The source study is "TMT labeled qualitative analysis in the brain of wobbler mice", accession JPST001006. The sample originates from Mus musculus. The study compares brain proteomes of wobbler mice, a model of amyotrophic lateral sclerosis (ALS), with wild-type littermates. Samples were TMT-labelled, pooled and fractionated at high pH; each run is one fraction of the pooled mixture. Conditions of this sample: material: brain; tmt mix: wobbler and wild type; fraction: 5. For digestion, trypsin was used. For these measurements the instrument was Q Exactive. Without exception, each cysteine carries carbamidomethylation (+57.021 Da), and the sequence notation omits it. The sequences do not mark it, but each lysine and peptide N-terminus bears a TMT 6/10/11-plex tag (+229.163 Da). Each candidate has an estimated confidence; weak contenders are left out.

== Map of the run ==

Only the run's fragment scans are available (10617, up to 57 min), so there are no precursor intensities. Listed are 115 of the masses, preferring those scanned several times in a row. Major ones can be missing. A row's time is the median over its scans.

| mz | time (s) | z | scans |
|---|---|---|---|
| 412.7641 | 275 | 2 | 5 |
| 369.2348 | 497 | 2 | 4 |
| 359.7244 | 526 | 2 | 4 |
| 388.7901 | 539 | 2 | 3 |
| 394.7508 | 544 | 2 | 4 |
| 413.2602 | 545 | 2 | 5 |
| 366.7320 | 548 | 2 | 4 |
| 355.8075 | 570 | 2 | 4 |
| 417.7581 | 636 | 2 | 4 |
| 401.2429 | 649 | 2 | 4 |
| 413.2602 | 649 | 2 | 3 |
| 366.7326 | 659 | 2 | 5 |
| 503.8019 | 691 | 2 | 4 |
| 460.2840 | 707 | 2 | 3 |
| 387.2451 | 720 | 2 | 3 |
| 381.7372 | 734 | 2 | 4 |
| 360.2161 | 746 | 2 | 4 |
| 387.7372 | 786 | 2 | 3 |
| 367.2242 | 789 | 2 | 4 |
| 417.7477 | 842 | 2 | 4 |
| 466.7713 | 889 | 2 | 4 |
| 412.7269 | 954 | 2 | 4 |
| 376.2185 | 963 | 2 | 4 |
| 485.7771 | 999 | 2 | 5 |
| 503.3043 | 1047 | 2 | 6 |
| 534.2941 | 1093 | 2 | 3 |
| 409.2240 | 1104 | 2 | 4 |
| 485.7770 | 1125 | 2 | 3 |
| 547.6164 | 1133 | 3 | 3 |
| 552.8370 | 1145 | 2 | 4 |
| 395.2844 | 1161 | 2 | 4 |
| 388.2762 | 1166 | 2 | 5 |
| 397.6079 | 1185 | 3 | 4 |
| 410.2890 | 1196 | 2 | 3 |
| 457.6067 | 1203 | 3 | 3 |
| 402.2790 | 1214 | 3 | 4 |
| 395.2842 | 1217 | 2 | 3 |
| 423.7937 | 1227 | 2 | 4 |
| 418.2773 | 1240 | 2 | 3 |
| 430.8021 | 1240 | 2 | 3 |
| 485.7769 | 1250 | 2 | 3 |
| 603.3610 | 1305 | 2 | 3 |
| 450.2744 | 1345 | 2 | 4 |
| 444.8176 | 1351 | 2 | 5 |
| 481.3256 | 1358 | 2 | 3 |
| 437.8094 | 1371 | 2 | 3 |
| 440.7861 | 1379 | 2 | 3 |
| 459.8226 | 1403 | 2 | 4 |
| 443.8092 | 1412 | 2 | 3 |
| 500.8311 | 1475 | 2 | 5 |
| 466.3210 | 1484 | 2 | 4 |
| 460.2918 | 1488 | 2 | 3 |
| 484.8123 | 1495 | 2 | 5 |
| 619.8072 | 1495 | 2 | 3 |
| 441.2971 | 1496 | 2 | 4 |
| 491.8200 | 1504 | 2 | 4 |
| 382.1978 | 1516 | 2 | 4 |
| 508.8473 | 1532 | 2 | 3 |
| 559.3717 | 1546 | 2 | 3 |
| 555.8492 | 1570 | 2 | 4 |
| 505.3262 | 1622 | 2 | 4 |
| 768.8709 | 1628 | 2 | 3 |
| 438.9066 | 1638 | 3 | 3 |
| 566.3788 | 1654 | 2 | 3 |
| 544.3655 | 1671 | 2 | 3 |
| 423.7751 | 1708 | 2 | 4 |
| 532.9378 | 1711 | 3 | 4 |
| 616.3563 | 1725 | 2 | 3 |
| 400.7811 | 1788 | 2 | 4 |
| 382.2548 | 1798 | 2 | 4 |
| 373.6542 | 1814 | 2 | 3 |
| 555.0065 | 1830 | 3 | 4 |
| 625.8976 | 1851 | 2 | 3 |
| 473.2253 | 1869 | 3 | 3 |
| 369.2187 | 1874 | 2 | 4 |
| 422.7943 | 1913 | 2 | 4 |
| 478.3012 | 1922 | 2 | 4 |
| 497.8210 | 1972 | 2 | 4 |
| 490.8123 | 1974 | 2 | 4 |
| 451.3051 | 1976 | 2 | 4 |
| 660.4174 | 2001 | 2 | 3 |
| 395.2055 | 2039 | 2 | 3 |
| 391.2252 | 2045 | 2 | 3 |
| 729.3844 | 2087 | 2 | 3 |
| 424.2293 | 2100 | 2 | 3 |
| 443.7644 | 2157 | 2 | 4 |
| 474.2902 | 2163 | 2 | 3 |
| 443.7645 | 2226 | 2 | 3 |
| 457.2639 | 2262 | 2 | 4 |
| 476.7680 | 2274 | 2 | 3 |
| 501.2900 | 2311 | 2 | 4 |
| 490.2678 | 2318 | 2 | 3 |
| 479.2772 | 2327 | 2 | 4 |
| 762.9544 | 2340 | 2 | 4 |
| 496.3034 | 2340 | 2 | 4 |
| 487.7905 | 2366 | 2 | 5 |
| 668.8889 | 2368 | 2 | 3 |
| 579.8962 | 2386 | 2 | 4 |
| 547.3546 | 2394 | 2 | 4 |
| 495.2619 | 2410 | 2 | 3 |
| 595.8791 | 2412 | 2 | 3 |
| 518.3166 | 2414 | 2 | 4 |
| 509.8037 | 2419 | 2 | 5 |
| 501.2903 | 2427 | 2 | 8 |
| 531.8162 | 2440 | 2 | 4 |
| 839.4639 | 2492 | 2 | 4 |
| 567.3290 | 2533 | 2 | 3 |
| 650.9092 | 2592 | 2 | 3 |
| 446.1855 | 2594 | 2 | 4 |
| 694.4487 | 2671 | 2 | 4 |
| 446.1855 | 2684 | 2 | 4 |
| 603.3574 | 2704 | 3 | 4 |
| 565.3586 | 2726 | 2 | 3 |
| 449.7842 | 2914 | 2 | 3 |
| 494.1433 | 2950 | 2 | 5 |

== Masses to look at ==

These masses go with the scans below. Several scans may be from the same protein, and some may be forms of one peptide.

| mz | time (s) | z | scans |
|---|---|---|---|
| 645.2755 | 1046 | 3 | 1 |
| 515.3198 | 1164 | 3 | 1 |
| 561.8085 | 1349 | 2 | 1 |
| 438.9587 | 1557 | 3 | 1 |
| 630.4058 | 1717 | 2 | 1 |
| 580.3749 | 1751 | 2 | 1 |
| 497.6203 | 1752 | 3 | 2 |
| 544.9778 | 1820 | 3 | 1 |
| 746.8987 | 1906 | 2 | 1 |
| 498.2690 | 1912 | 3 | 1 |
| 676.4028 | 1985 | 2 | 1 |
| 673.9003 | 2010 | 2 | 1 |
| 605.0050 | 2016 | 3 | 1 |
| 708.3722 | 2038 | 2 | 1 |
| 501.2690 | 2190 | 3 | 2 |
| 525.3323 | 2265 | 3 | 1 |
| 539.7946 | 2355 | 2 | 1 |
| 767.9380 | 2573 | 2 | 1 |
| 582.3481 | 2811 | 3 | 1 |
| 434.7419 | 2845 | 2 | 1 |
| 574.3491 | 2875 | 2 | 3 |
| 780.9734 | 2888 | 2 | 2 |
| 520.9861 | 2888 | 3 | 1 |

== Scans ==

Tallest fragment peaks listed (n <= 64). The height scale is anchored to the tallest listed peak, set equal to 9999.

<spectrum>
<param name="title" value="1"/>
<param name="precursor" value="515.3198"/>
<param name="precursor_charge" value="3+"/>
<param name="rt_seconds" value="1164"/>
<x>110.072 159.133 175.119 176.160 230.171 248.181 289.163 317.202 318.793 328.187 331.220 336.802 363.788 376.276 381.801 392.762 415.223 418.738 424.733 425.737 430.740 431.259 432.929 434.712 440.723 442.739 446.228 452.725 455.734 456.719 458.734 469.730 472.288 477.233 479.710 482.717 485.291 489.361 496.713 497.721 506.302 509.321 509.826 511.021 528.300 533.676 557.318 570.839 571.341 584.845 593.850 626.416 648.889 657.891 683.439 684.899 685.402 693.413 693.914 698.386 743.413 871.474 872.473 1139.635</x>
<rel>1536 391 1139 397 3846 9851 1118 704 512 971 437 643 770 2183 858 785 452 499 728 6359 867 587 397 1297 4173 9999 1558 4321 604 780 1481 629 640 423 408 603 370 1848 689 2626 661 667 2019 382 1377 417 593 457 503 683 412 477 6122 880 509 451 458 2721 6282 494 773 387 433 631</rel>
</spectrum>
Likeliest peptide: none found

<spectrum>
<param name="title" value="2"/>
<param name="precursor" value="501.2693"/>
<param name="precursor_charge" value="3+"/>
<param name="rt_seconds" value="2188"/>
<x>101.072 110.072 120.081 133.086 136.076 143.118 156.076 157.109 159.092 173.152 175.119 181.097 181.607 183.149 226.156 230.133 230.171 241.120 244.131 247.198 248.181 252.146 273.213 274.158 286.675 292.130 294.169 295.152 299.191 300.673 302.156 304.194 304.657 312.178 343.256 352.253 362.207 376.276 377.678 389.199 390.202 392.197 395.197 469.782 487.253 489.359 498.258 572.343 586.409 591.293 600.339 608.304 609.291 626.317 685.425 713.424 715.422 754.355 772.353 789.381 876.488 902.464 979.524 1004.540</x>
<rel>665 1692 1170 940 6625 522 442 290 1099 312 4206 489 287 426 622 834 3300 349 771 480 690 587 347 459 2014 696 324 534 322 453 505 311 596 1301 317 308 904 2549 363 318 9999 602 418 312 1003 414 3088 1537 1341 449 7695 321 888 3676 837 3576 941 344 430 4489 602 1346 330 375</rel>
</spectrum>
Likeliest peptide: CPLLYQWHR
Probability: 99%
Fragment assignments: 175.12: y1, 312.18: y2, 498.26: y3, 626.32: y4, 789.38: y5, 395.20: y5^2, 902.46: y6, 390.20: b1, 487.25: b2, 600.34: b3, 713.42: b4, 876.49: b5, 1004.54: b6, 157.11: y1-H2O, 294.17: y2-H2O, 295.15: y2-NH3, 241.12: y3-NH3^2, 608.30: y4-H2O, 609.29: y4-NH3, 772.35: y5-NH3, 362.21: a1, 572.34: a3, 685.43: a4, 292.13: int. YQ, 591.29: int. LYQW, 101.07: imm(Q), 110.07: imm(H), 136.08: imm(Y), 159.09: imm(W), 230.17: cleaved tag

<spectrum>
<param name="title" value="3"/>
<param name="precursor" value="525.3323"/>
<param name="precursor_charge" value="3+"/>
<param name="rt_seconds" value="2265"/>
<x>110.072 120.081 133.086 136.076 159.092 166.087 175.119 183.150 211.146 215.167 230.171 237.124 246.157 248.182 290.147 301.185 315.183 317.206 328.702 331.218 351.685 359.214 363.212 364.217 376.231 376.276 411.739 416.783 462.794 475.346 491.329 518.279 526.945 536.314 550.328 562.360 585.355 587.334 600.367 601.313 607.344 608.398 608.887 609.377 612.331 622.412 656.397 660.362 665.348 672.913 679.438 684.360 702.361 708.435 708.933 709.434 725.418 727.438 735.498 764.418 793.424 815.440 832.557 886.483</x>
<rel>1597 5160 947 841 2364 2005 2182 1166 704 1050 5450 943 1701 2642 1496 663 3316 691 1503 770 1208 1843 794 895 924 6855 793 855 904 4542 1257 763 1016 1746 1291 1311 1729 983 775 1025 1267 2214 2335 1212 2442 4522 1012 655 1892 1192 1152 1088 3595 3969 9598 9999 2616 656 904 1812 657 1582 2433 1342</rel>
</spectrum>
Likeliest peptide: ENRLPLFVK
Probability: 99%
Fragment assignments: 376.28: y1, 475.35: y2, 622.41: y3, 735.50: y4, 832.56: y5, 416.78: y5^2, 608.40: y8^2, 359.21: b1, 315.18: b3^2, 550.33: b7^2, 612.33: b3-NH3, 725.42: b4-NH3, 363.21: b4-NH3^2, 411.74: b5-NH3^2, 331.22: a1, 120.08: imm(F), 230.17: cleaved tag

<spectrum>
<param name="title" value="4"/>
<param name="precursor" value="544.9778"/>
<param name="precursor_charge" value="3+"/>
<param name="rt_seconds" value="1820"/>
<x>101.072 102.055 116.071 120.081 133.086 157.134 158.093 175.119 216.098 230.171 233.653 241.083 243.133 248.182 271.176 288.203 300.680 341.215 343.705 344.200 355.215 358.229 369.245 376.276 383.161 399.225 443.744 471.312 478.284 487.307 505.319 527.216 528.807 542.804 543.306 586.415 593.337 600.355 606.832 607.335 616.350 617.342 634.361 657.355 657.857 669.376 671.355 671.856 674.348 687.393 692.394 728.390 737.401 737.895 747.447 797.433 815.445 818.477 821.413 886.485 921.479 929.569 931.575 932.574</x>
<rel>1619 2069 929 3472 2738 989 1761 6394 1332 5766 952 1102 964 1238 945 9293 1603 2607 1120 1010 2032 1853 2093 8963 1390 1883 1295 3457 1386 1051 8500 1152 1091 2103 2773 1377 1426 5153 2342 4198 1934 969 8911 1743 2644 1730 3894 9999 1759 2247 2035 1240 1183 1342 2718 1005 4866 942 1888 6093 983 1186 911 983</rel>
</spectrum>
Likeliest peptide: QLESQALEEK
Probability: 99%
Fragment assignments: 376.28: y1, 505.32: y2, 634.36: y3, 747.45: y4, 818.48: y5, 358.23: b1, 471.31: b2, 600.36: b3, 687.39: b4, 815.45: b5, 886.49: b6, 487.31: y2-H2O, 616.35: y3-H2O, 669.38: b4-H2O, 797.43: b5-H2O, 101.07: imm(Q), 102.06: imm(E), 230.17: cleaved tag

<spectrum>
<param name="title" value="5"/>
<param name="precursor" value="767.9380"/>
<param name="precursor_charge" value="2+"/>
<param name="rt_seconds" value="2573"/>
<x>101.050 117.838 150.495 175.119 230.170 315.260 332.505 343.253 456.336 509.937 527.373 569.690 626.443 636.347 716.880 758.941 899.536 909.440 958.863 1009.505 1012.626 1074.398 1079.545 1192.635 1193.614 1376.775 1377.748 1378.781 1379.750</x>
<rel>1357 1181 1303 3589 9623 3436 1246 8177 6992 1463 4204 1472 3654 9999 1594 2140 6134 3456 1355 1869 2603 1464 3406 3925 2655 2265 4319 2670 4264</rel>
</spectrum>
Likeliest peptide: LLAVGTDLYGQR
Probability: 99%
Fragment assignments: 175.12: y1, 636.35: y5, 909.44: y8, 1079.55: y10, 1192.64: y11, 343.25: b1, 456.34: b2, 527.37: b3, 626.44: b4, 899.54: b7, 1012.63: b8, 315.26: a1, 758.94: precursor-H2O^2, 230.17: cleaved tag

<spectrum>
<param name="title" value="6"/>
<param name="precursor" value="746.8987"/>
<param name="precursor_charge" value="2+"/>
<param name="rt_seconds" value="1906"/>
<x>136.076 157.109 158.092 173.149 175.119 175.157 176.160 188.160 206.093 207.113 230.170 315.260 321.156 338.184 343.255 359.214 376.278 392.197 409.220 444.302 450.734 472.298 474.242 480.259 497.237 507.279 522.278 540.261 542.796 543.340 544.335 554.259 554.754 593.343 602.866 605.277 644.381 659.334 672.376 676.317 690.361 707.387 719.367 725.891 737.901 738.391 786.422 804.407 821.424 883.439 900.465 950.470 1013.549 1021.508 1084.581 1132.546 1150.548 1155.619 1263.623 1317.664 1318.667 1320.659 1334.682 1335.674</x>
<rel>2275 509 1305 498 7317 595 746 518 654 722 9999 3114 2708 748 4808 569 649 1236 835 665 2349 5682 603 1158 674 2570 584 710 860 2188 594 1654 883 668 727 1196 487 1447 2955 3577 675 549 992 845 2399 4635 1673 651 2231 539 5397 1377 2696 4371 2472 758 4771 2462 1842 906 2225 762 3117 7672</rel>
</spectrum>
Likeliest peptide: LEAENNLAAYR
Probability: 99%
Fragment assignments: 175.12: y1, 338.18: y2, 409.22: y3, 480.26: y4, 593.34: y5, 707.39: y6, 821.42: y7, 950.47: y8, 1021.51: y9, 1150.55: y10, 343.26: b1, 472.30: b2, 543.34: b3, 672.38: b4, 786.42: b5, 900.47: b6, 1013.55: b7, 1084.58: b8, 1155.62: b9, 1318.67: b10, 157.11: y1-H2O, 158.09: y1-NH3, 321.16: y2-NH3, 392.20: y3-NH3, 690.36: y6-NH3, 804.41: y7-NH3, 1132.55: y10-H2O, 883.44: b6-NH3, 315.26: a1, 444.30: a2, 644.38: a4, 737.90: precursor-H2O^2, 738.39: precursor-NH3^2, 136.08: imm(Y), 230.17: cleaved tag

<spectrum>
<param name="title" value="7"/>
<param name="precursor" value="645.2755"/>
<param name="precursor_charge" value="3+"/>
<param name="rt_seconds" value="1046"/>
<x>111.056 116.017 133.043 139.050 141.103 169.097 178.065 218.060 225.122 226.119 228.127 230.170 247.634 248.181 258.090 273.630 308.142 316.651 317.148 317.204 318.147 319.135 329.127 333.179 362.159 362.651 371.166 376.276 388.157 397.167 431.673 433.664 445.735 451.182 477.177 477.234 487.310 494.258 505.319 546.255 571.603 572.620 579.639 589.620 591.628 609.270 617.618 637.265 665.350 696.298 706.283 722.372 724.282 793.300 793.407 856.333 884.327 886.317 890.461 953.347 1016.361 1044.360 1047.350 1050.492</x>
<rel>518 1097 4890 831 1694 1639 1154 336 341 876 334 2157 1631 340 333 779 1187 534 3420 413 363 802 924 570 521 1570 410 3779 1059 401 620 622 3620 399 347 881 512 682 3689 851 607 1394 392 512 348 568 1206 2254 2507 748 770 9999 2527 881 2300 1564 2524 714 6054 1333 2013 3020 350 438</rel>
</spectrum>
Likeliest peptide: SCCSCCPAGCEK
Probability: 99%
Fragment assignments: 376.28: y1, 505.32: y2, 665.35: y3, 333.18: y3^2, 722.37: y4, 793.41: y5, 890.46: y6, 445.74: y6^2, 1050.49: y7, 317.20: b1, 477.23: b2, 637.27: b3, 884.33: b5, 1044.36: b6, 487.31: y2-H2O, 706.28: b4-H2O, 609.27: a3, 856.33: a5, 1016.36: a6, 141.10: int. PA-CO, 169.10: int. PA, 218.06: int. GC, 226.12: int. PAG, 258.09: int. CP, 329.13: int. CPA, 133.04: imm(C(cam)), 230.17: cleaved tag

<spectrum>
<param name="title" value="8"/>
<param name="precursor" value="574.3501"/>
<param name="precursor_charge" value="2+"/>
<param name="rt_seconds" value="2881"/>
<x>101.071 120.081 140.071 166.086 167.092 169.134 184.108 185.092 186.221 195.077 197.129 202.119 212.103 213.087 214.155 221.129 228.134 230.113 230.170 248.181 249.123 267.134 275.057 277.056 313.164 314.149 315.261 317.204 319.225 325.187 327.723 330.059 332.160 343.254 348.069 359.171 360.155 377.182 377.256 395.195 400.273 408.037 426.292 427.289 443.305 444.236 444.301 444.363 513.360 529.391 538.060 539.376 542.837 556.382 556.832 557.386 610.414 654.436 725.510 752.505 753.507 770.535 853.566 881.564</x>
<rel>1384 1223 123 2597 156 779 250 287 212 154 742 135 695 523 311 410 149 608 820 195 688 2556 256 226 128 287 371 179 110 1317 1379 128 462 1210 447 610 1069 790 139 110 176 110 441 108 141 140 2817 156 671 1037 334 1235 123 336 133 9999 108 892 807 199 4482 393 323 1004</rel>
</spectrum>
Likeliest peptide: ITIPVQTF
Probability: 99%
Fragment assignments: 166.09: y1, 267.13: y2, 395.20: y3, 343.25: b1, 444.30: b2, 557.39: b3, 654.44: b4, 753.51: b5, 881.56: b6, 249.12: y2-H2O, 377.18: y3-H2O, 426.29: b2-H2O, 539.38: b3-H2O, 315.26: a1, 529.39: a3, 725.51: a5, 853.57: a6, 169.13: int. PV-CO, 197.13: int. PV, 202.12: int. QT-CO, 212.10: int. QT-H2O, 228.13: int. VQ, 230.11: int. QT, 325.19: int. PVQ, 101.07: imm(Q), 120.08: imm(F), 230.17: cleaved tag, 167.09: y1 M+1

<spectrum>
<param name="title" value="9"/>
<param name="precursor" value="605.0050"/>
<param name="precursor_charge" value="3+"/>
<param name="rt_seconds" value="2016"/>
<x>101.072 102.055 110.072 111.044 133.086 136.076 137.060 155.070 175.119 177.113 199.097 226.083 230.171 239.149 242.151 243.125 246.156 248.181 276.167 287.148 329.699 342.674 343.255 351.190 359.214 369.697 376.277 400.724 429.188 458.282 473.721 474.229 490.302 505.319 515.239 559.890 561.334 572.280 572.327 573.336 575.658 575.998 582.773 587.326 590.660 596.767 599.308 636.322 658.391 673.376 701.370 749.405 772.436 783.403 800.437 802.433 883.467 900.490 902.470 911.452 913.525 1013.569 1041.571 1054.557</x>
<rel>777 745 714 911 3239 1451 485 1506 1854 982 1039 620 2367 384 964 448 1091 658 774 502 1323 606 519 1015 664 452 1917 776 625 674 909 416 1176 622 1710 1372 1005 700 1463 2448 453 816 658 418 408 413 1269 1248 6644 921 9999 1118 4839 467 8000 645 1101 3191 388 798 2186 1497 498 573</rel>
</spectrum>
Likeliest peptide: EVNEVIQNPATITR
Probability: 99%
Fragment assignments: 175.12: y1, 276.17: y2, 490.30: y4, 561.33: y5, 658.39: y6, 329.70: y6^2, 772.44: y7, 900.49: y8, 1013.57: y9, 359.21: b1, 458.28: b2, 572.33: b3, 701.37: b4, 800.44: b5, 913.53: b6, 1041.57: b7, 883.47: y8-NH3, 783.40: b5-NH3, 673.38: a4, 242.15: int. IQ, 101.07: imm(Q), 102.06: imm(E), 230.17: cleaved tag

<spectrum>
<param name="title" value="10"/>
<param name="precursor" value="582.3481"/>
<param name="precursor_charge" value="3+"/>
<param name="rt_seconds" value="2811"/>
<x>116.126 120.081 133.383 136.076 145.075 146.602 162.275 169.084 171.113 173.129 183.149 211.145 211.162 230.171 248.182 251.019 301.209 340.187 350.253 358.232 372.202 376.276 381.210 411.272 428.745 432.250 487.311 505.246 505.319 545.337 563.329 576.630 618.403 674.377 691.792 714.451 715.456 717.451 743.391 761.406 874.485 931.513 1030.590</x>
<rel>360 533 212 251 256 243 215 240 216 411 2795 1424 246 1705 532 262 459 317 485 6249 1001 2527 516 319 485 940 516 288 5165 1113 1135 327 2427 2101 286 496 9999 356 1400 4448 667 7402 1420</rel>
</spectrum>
Likeliest peptide: AMLESIGVPLEK
Probability: 99%
Fragment assignments: 376.28: y1, 505.32: y2, 618.40: y3, 715.46: y4, 358.23: y4^2, 301.21: b1, 432.25: b2, 545.34: b3, 674.38: b4, 761.41: b5, 874.49: b6, 931.51: b7, 1030.59: b8, 487.31: y2-H2O, 743.39: b5-H2O, 171.11: int. IG, 183.15: int. PL-CO, 211.15: int. PL, 340.19: int. PLE, 230.17: cleaved tag

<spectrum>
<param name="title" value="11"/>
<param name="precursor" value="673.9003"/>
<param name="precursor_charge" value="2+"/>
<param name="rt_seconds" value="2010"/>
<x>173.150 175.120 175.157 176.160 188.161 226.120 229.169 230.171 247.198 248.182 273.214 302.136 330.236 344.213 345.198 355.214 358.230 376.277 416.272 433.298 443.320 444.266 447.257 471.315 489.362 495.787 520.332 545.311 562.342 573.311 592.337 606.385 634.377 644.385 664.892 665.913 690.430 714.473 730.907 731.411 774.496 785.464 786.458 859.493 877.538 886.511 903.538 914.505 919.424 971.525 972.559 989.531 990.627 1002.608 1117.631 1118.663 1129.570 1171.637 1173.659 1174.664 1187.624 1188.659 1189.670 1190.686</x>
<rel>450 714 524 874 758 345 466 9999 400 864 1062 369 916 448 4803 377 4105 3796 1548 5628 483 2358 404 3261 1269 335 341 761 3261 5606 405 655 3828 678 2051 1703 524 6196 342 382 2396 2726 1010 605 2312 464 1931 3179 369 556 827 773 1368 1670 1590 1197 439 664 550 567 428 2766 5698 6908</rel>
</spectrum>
Likeliest peptide: DVEVLEGK
Probability: 99%
Fragment assignments: 376.28: y1, 433.30: y2, 562.34: y3, 774.50: y5, 903.54: y6, 1002.61: y7, 345.20: b1, 444.27: b2, 573.31: b3, 785.46: b5, 914.51: b6, 971.53: b7, 886.51: y6-NH3, 416.27: a2, 545.31: a3, 664.89: precursor-H2O^2, 230.17: cleaved tag

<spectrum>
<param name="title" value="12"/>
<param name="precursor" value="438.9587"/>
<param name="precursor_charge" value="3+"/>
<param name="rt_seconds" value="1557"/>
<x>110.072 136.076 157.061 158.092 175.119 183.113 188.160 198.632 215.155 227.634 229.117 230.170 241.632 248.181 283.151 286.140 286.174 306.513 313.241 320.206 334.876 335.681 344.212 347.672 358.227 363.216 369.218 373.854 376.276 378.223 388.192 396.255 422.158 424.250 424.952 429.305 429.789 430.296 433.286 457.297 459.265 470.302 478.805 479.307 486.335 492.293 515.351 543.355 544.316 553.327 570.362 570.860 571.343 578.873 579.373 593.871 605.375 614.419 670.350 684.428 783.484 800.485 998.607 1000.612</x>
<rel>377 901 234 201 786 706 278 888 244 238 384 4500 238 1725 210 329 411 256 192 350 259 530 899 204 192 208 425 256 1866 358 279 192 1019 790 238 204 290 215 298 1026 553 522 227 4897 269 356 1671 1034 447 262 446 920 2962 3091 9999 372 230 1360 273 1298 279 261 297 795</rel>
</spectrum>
Likeliest peptide: NINIVRK
Probability: 99%
Fragment assignments: 376.28: y1, 429.79: y5^2, 486.34: y6^2, 344.21: b1, 457.30: b2, 571.34: b3, 684.43: b4, 783.48: b5, 470.30: b6^2, 515.35: y2-NH3, 614.42: y3-NH3, 553.33: b3-H2O, 429.31: a2, 543.36: a3, 433.29: precursor-NH3^3, 230.17: cleaved tag

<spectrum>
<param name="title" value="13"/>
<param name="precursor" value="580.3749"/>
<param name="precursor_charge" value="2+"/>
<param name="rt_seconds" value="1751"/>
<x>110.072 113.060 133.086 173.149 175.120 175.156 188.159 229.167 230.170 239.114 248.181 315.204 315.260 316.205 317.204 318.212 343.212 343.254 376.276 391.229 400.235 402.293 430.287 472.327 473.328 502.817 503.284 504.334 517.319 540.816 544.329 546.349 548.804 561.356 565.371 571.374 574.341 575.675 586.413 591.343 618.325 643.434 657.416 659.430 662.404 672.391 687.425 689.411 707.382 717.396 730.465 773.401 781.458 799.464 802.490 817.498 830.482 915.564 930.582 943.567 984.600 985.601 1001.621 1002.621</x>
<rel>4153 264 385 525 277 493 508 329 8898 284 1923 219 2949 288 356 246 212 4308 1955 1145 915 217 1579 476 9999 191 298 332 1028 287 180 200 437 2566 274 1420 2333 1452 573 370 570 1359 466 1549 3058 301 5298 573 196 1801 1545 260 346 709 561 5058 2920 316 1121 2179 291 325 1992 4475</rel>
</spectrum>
Likeliest peptide: ISSGLPK
Probability: 99%
Fragment assignments: 376.28: y1, 473.33: y2, 586.41: y3, 643.43: y4, 730.47: y5, 817.50: y6, 343.25: b1, 430.29: b2, 517.32: b3, 574.34: b4, 687.43: b5, 315.26: a1, 402.29: a2, 546.35: a4, 659.43: a5, 571.37: precursor-H2O^2, 230.17: cleaved tag

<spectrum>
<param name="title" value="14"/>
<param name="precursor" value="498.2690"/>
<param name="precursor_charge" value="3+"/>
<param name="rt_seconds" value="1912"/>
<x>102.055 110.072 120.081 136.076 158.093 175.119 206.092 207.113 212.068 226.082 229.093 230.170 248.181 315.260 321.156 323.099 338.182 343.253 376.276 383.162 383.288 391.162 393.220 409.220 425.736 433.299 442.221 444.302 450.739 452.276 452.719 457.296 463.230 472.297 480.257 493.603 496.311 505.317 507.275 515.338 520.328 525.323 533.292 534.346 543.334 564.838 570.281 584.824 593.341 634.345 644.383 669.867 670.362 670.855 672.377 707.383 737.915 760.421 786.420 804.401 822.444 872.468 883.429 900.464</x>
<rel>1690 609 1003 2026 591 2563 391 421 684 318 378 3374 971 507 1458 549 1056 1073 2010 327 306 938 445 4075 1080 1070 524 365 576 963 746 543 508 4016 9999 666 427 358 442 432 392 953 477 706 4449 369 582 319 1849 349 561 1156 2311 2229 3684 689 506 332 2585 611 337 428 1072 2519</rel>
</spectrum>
Same neutral mass as scan 6, in a different charge state and at about the same time. The peaks in common include scan 6's b5, b6, y1, y2, y3, y4, y5 and y6.
Likeliest peptide: LEAENNLAAYR
Probability: 99%
Fragment assignments: 175.12: y1, 338.18: y2, 409.22: y3, 480.26: y4, 593.34: y5, 707.38: y6, 343.25: b1, 472.30: b2, 543.33: b3, 672.38: b4, 786.42: b5, 900.46: b6, 158.09: y1-NH3, 321.16: y2-NH3, 463.23: y4-NH3, 804.40: y7-NH3, 525.32: b3-H2O, 883.43: b6-NH3, 315.26: a1, 444.30: a2, 515.34: a3, 644.38: a4, 872.47: a6, 229.09: int. NN, 102.06: imm(E), 136.08: imm(Y), 230.17: cleaved tag

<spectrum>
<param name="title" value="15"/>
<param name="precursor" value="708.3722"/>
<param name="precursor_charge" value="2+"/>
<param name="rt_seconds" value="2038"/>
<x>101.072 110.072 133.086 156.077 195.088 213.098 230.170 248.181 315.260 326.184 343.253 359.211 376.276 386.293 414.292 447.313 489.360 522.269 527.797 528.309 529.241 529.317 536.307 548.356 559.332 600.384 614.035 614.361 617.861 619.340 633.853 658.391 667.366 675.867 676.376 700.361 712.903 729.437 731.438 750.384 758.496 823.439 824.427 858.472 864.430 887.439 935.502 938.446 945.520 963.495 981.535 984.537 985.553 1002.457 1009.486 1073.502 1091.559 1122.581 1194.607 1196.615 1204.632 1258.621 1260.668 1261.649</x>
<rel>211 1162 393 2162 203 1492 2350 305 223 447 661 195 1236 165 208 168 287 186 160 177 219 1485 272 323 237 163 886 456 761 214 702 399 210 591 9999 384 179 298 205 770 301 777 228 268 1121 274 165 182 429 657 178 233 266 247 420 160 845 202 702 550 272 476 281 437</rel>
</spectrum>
Likeliest peptide: IADFGM(+15.99)CK
Probability: 70%
Could also be: LADFGM(+15.99)CK (confidence 30%)
The I/L forms fit the peaks equally well.
Fragment assignments for the first candidate: 376.28: y1, 536.31: y2, 887.44: y5, 1002.46: y6, 1073.50: y7, 343.25: b1, 414.29: b2, 529.32: b3, 676.38: b4, 619.34: y3-CH4SO, 823.44: y5-CH4SO, 315.26: a1, 386.29: a2, 230.17: cleaved tag

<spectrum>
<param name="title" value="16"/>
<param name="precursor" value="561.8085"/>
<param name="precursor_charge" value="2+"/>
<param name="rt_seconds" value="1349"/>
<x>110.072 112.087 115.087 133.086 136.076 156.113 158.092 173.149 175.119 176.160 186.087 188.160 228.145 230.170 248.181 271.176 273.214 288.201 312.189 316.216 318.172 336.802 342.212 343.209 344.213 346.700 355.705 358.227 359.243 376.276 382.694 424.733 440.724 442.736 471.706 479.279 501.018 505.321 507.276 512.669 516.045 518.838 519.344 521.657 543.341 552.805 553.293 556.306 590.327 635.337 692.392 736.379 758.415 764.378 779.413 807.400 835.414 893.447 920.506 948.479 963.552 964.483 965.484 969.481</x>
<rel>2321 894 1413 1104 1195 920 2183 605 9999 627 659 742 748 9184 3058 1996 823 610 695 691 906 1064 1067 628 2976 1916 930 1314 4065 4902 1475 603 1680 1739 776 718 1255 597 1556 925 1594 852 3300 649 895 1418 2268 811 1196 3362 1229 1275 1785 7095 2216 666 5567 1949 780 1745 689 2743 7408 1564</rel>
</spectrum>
Likeliest peptide: NYQEALR
Probability: 99%
Fragment assignments: 175.12: y1, 288.20: y2, 359.24: y3, 779.41: y6, 344.21: b1, 507.28: b2, 635.34: b3, 764.38: b4, 835.41: b5, 158.09: y1-NH3, 271.18: y2-NH3, 342.21: y3-NH3, 316.22: a1, 479.28: a2, 736.38: a4, 552.81: precursor-H2O^2, 553.29: precursor-NH3^2, 112.09: imm(R-NH3), 136.08: imm(Y), 230.17: cleaved tag

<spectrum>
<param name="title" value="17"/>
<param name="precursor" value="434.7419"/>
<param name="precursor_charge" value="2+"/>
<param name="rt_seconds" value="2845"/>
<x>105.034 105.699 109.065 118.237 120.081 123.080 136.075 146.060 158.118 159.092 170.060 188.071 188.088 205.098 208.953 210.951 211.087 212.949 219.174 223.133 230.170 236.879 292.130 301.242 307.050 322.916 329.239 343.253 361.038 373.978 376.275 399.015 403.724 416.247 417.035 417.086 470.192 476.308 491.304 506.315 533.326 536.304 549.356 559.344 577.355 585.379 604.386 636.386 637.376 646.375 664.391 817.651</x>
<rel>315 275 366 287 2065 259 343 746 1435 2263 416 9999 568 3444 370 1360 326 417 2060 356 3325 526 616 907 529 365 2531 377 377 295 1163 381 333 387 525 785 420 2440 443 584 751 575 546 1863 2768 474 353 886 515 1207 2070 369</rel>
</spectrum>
Likeliest peptide: no peptide assigned

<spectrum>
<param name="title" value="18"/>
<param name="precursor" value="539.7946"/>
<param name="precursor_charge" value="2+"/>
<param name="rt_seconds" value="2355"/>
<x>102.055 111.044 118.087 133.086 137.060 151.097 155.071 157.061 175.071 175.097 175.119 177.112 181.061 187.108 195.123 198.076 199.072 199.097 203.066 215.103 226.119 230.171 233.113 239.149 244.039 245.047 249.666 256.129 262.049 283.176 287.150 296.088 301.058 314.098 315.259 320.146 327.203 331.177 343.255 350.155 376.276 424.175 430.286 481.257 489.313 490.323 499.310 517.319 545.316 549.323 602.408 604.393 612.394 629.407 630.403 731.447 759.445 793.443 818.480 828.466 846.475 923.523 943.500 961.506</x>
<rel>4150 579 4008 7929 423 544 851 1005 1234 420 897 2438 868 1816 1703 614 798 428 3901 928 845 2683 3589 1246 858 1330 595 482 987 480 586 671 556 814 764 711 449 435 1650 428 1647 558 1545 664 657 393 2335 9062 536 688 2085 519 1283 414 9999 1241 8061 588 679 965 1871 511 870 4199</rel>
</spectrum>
Likeliest peptide: LSSIESDV
Probability: 99%
Fragment assignments: 118.09: y1, 233.11: y2, 320.15: y3, 343.26: b1, 430.29: b2, 517.32: b3, 630.40: b4, 759.45: b5, 846.48: b6, 961.51: b7, 215.10: y2-H2O, 499.31: b3-H2O, 612.39: b4-H2O, 828.47: b6-H2O, 943.50: b7-H2O, 315.26: a1, 602.41: a4, 731.45: a5, 818.48: a6, 157.06: int. SS-H2O, 175.07: int. SS, 203.07: int. SD, 102.06: imm(E), 230.17: cleaved tag

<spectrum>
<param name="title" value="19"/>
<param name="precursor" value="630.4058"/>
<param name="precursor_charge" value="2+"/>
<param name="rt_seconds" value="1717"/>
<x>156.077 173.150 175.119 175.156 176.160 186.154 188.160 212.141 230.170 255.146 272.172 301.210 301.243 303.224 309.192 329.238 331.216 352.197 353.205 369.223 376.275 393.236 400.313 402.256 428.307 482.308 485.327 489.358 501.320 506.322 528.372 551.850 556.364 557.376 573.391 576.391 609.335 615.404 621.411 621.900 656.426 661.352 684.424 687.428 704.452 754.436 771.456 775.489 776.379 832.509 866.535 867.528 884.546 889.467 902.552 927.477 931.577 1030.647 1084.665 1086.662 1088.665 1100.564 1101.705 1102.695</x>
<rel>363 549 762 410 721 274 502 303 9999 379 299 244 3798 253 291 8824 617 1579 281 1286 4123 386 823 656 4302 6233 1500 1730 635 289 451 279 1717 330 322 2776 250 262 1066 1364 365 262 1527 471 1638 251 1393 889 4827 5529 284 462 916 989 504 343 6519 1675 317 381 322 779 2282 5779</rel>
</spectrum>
Likeliest peptide: VVGAQSLK
Probability: 99%
Fragment assignments: 376.28: y1, 489.36: y2, 576.39: y3, 704.45: y4, 775.49: y5, 832.51: y6, 931.58: y7, 329.24: b1, 428.31: b2, 485.33: b3, 556.36: b4, 684.42: b5, 771.46: b6, 884.55: b7, 687.43: y4-NH3, 754.44: b6-NH3, 866.54: b7-H2O, 301.24: a1, 400.31: a2, 528.37: a4, 656.43: a5, 621.90: precursor-NH3^2, 230.17: cleaved tag
Another precursor seems to contribute: TAVCDIPPR [z=2] - 175.12: y1, 272.17: y2, 369.22: y3, 402.26: b2, 482.31: y4, 501.32: b3, 661.35: b4, 776.38: b5, 889.47: b6, 927.48: y8

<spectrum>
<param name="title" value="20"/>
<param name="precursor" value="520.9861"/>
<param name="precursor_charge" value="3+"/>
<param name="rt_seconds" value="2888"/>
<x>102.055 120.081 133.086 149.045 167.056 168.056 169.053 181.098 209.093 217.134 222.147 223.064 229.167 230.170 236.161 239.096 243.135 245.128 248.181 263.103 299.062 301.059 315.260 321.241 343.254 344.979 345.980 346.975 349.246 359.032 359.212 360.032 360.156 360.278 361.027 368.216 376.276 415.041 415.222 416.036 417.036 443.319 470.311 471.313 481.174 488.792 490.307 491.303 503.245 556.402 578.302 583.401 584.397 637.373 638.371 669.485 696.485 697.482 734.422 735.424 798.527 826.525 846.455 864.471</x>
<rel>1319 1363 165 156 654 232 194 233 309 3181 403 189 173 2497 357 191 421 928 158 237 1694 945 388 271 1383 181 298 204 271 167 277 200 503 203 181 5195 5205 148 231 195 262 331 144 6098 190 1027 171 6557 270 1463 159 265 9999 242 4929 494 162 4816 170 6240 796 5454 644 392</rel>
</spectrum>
Likeliest peptide: LQLLEPFDK
Probability: 99%
Fragment assignments: 376.28: y1, 491.30: y2, 638.37: y3, 735.42: y4, 368.22: y4^2, 864.47: y5, 343.25: b1, 471.31: b2, 584.40: b3, 697.48: b4, 826.53: b5, 359.21: y4-H2O^2, 846.46: y5-H2O, 315.26: a1, 443.32: a2, 556.40: a3, 669.49: a4, 798.53: a5, 217.13: int. PF-CO, 243.14: int. LE, 245.13: int. PF, 263.10: int. FD, 360.16: int. PFD, 102.06: imm(E), 120.08: imm(F), 230.17: cleaved tag

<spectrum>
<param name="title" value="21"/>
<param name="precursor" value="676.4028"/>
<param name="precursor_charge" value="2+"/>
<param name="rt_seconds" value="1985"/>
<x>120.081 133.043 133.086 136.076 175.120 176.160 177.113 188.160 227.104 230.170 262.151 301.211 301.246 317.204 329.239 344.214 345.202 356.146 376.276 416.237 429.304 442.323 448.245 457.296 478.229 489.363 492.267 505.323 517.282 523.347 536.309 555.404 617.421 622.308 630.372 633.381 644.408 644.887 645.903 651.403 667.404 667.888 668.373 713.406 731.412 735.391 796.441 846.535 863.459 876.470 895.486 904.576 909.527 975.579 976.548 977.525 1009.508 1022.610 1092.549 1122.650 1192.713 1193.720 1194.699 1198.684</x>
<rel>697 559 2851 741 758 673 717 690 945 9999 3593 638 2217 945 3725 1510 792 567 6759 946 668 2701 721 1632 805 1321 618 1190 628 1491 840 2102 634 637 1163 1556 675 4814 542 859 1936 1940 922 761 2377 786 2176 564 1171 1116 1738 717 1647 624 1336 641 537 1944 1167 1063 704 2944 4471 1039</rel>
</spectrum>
Likeliest peptide: SMSSLQIK
Probability: 99%
Fragment assignments: 376.28: y1, 489.36: y2, 617.42: y3, 904.58: y6, 317.20: b1, 448.25: b2, 622.31: b4, 735.39: b5, 863.46: b6, 976.55: b7, 667.40: precursor-H2O^2, 667.89: precursor-NH3^2, 230.17: cleaved tag
Another precursor seems to contribute: DFVGLDTDSR [z=2] - 175.12: y1, 262.15: y2, 478.23: y4, 492.27: b2, 876.47: b6, 977.53: b7, 1009.51: y9, 1092.55: b8

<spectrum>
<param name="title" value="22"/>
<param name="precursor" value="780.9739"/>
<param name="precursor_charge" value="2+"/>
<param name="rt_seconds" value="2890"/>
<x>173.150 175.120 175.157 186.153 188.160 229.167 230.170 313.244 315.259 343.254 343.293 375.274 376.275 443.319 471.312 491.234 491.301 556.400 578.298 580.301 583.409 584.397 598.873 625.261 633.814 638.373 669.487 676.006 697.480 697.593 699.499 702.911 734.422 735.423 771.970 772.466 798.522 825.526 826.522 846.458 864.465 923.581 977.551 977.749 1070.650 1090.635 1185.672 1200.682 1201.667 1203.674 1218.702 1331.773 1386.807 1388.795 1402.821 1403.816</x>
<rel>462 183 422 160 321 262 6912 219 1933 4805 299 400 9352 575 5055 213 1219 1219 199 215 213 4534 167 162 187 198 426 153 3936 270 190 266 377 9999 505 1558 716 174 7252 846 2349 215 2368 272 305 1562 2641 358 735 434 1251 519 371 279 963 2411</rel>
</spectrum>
Same neutral mass as scan 20, at another charge and at about the same time. Shared peaks include scan 20's b3, b4, b5, y1, y2, y3, y4 and y5.
Likeliest peptide: LQLLEPFDK
Probability: 99%
Fragment assignments: 376.28: y1, 491.30: y2, 638.37: y3, 735.42: y4, 864.47: y5, 977.55: y6, 1090.64: y7, 1218.70: y8, 343.25: b1, 471.31: b2, 584.40: b3, 697.48: b4, 826.52: b5, 923.58: b6, 1070.65: b7, 1185.67: b8, 846.46: y5-H2O, 1200.68: y8-H2O, 1201.67: y8-NH3, 315.26: a1, 443.32: a2, 556.40: a3, 669.49: a4, 771.97: precursor-H2O^2, 772.47: precursor-NH3^2, 230.17: cleaved tag

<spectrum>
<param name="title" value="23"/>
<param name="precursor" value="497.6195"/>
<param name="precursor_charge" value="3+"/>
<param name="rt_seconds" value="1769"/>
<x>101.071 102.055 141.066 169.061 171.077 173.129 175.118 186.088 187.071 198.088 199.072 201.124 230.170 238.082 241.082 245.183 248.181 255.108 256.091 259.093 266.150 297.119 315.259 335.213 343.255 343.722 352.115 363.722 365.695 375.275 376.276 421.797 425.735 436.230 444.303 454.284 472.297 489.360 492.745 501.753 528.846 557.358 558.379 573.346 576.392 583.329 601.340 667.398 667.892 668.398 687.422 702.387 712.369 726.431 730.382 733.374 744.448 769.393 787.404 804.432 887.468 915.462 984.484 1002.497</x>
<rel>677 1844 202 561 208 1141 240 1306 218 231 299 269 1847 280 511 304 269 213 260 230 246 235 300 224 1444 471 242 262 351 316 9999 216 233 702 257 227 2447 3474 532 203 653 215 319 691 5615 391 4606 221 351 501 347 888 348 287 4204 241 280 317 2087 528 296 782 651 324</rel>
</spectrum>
Likeliest peptide: LEEEGQSLK
Probability: 99%
Fragment assignments: 376.28: y1, 489.36: y2, 245.18: y2^2, 576.39: y3, 343.26: b1, 472.30: b2, 601.34: b3, 730.38: b4, 787.40: b5, 915.46: b6, 1002.50: b7, 558.38: y3-H2O, 687.42: y4-NH3, 343.72: y4-H2O^2, 744.45: y5-NH3, 454.28: b2-H2O, 583.33: b3-H2O, 712.37: b4-H2O, 769.39: b5-H2O, 984.48: b7-H2O, 315.26: a1, 444.30: a2, 573.35: a3, 702.39: a4, 887.47: a6, 169.06: int. EG-H2O, 173.13: int. SL-CO, 186.09: int. GQ, 187.07: int. EG, 201.12: int. SL, 241.08: int. EE-H2O, 259.09: int. EE, 101.07: imm(Q), 102.06: imm(E), 230.17: cleaved tag

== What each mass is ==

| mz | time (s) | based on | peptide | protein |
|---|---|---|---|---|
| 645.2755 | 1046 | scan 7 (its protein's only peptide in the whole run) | SCCSCCPAGCEK | Mt3 (rests on one peptide) |
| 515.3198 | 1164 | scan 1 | no label | - |
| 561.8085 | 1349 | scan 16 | NYQEALR | Vps11 |
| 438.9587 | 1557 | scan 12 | NINIVRK | Aco2 |
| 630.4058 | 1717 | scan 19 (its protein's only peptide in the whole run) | VVGAQSLK | Pgd (rests on one peptide) |
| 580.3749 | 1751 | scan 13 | ISSGLPK | Aco2 |
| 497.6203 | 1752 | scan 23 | LEEEGQSLK | Gfap |
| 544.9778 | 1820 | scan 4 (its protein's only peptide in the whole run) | QLESQALEEK | Metap2 (rests on one peptide) |
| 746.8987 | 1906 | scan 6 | LEAENNLAAYR | Gfap |
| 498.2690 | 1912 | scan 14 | LEAENNLAAYR | Gfap |
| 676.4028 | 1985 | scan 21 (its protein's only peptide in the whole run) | SMSSLQIK | Ddx19a (rests on one peptide) |
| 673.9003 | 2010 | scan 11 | DVEVLEGK | Ank2 |
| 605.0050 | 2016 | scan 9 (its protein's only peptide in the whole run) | EVNEVIQNPATITR | Arih1 (rests on one peptide) |
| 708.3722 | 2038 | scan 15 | IADFGM(+15.99)CK (I or L uncertain) | Prkcd (or a close relative) |
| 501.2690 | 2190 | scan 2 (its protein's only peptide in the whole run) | CPLLYQWHR | Lancl2 (rests on one peptide) |
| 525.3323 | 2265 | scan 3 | ENRLPLFVK | Ank2 |
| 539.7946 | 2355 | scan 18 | LSSIESDV | Grin2b |
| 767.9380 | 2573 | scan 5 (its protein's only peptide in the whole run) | LLAVGTDLYGQR | Gfod1 (rests on one peptide) |
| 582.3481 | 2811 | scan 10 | AMLESIGVPLEK | Yars1 |
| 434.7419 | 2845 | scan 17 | no label | - |
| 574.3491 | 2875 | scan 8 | ITIPVQTF | Gfap |
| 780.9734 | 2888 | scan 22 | LQLLEPFDK | Aco2 |
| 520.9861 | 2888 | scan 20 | LQLLEPFDK | Aco2 |

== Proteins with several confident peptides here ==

- Scans 3 and 11: 2 peptides of Ankyrin-2 (Ank2, Q8C8R3). These scans cover residues 1339-1346 and 1375-1383 of its 3898 residues.
- Scans 6, 8, 14 and 23: 3 peptides of Glial fibrillary acidic protein (Gfap, P03995). These scans cover residues 160-170, 328-336 and 374-381 of its 430 residues.
- Scans 12, 13, 20 and 22: 3 peptides of Aconitate hydratase, mitochondrial (Aco2, Q99KI0). These scans cover residues 51-57, 111-117 and 565-573 of its 780 residues.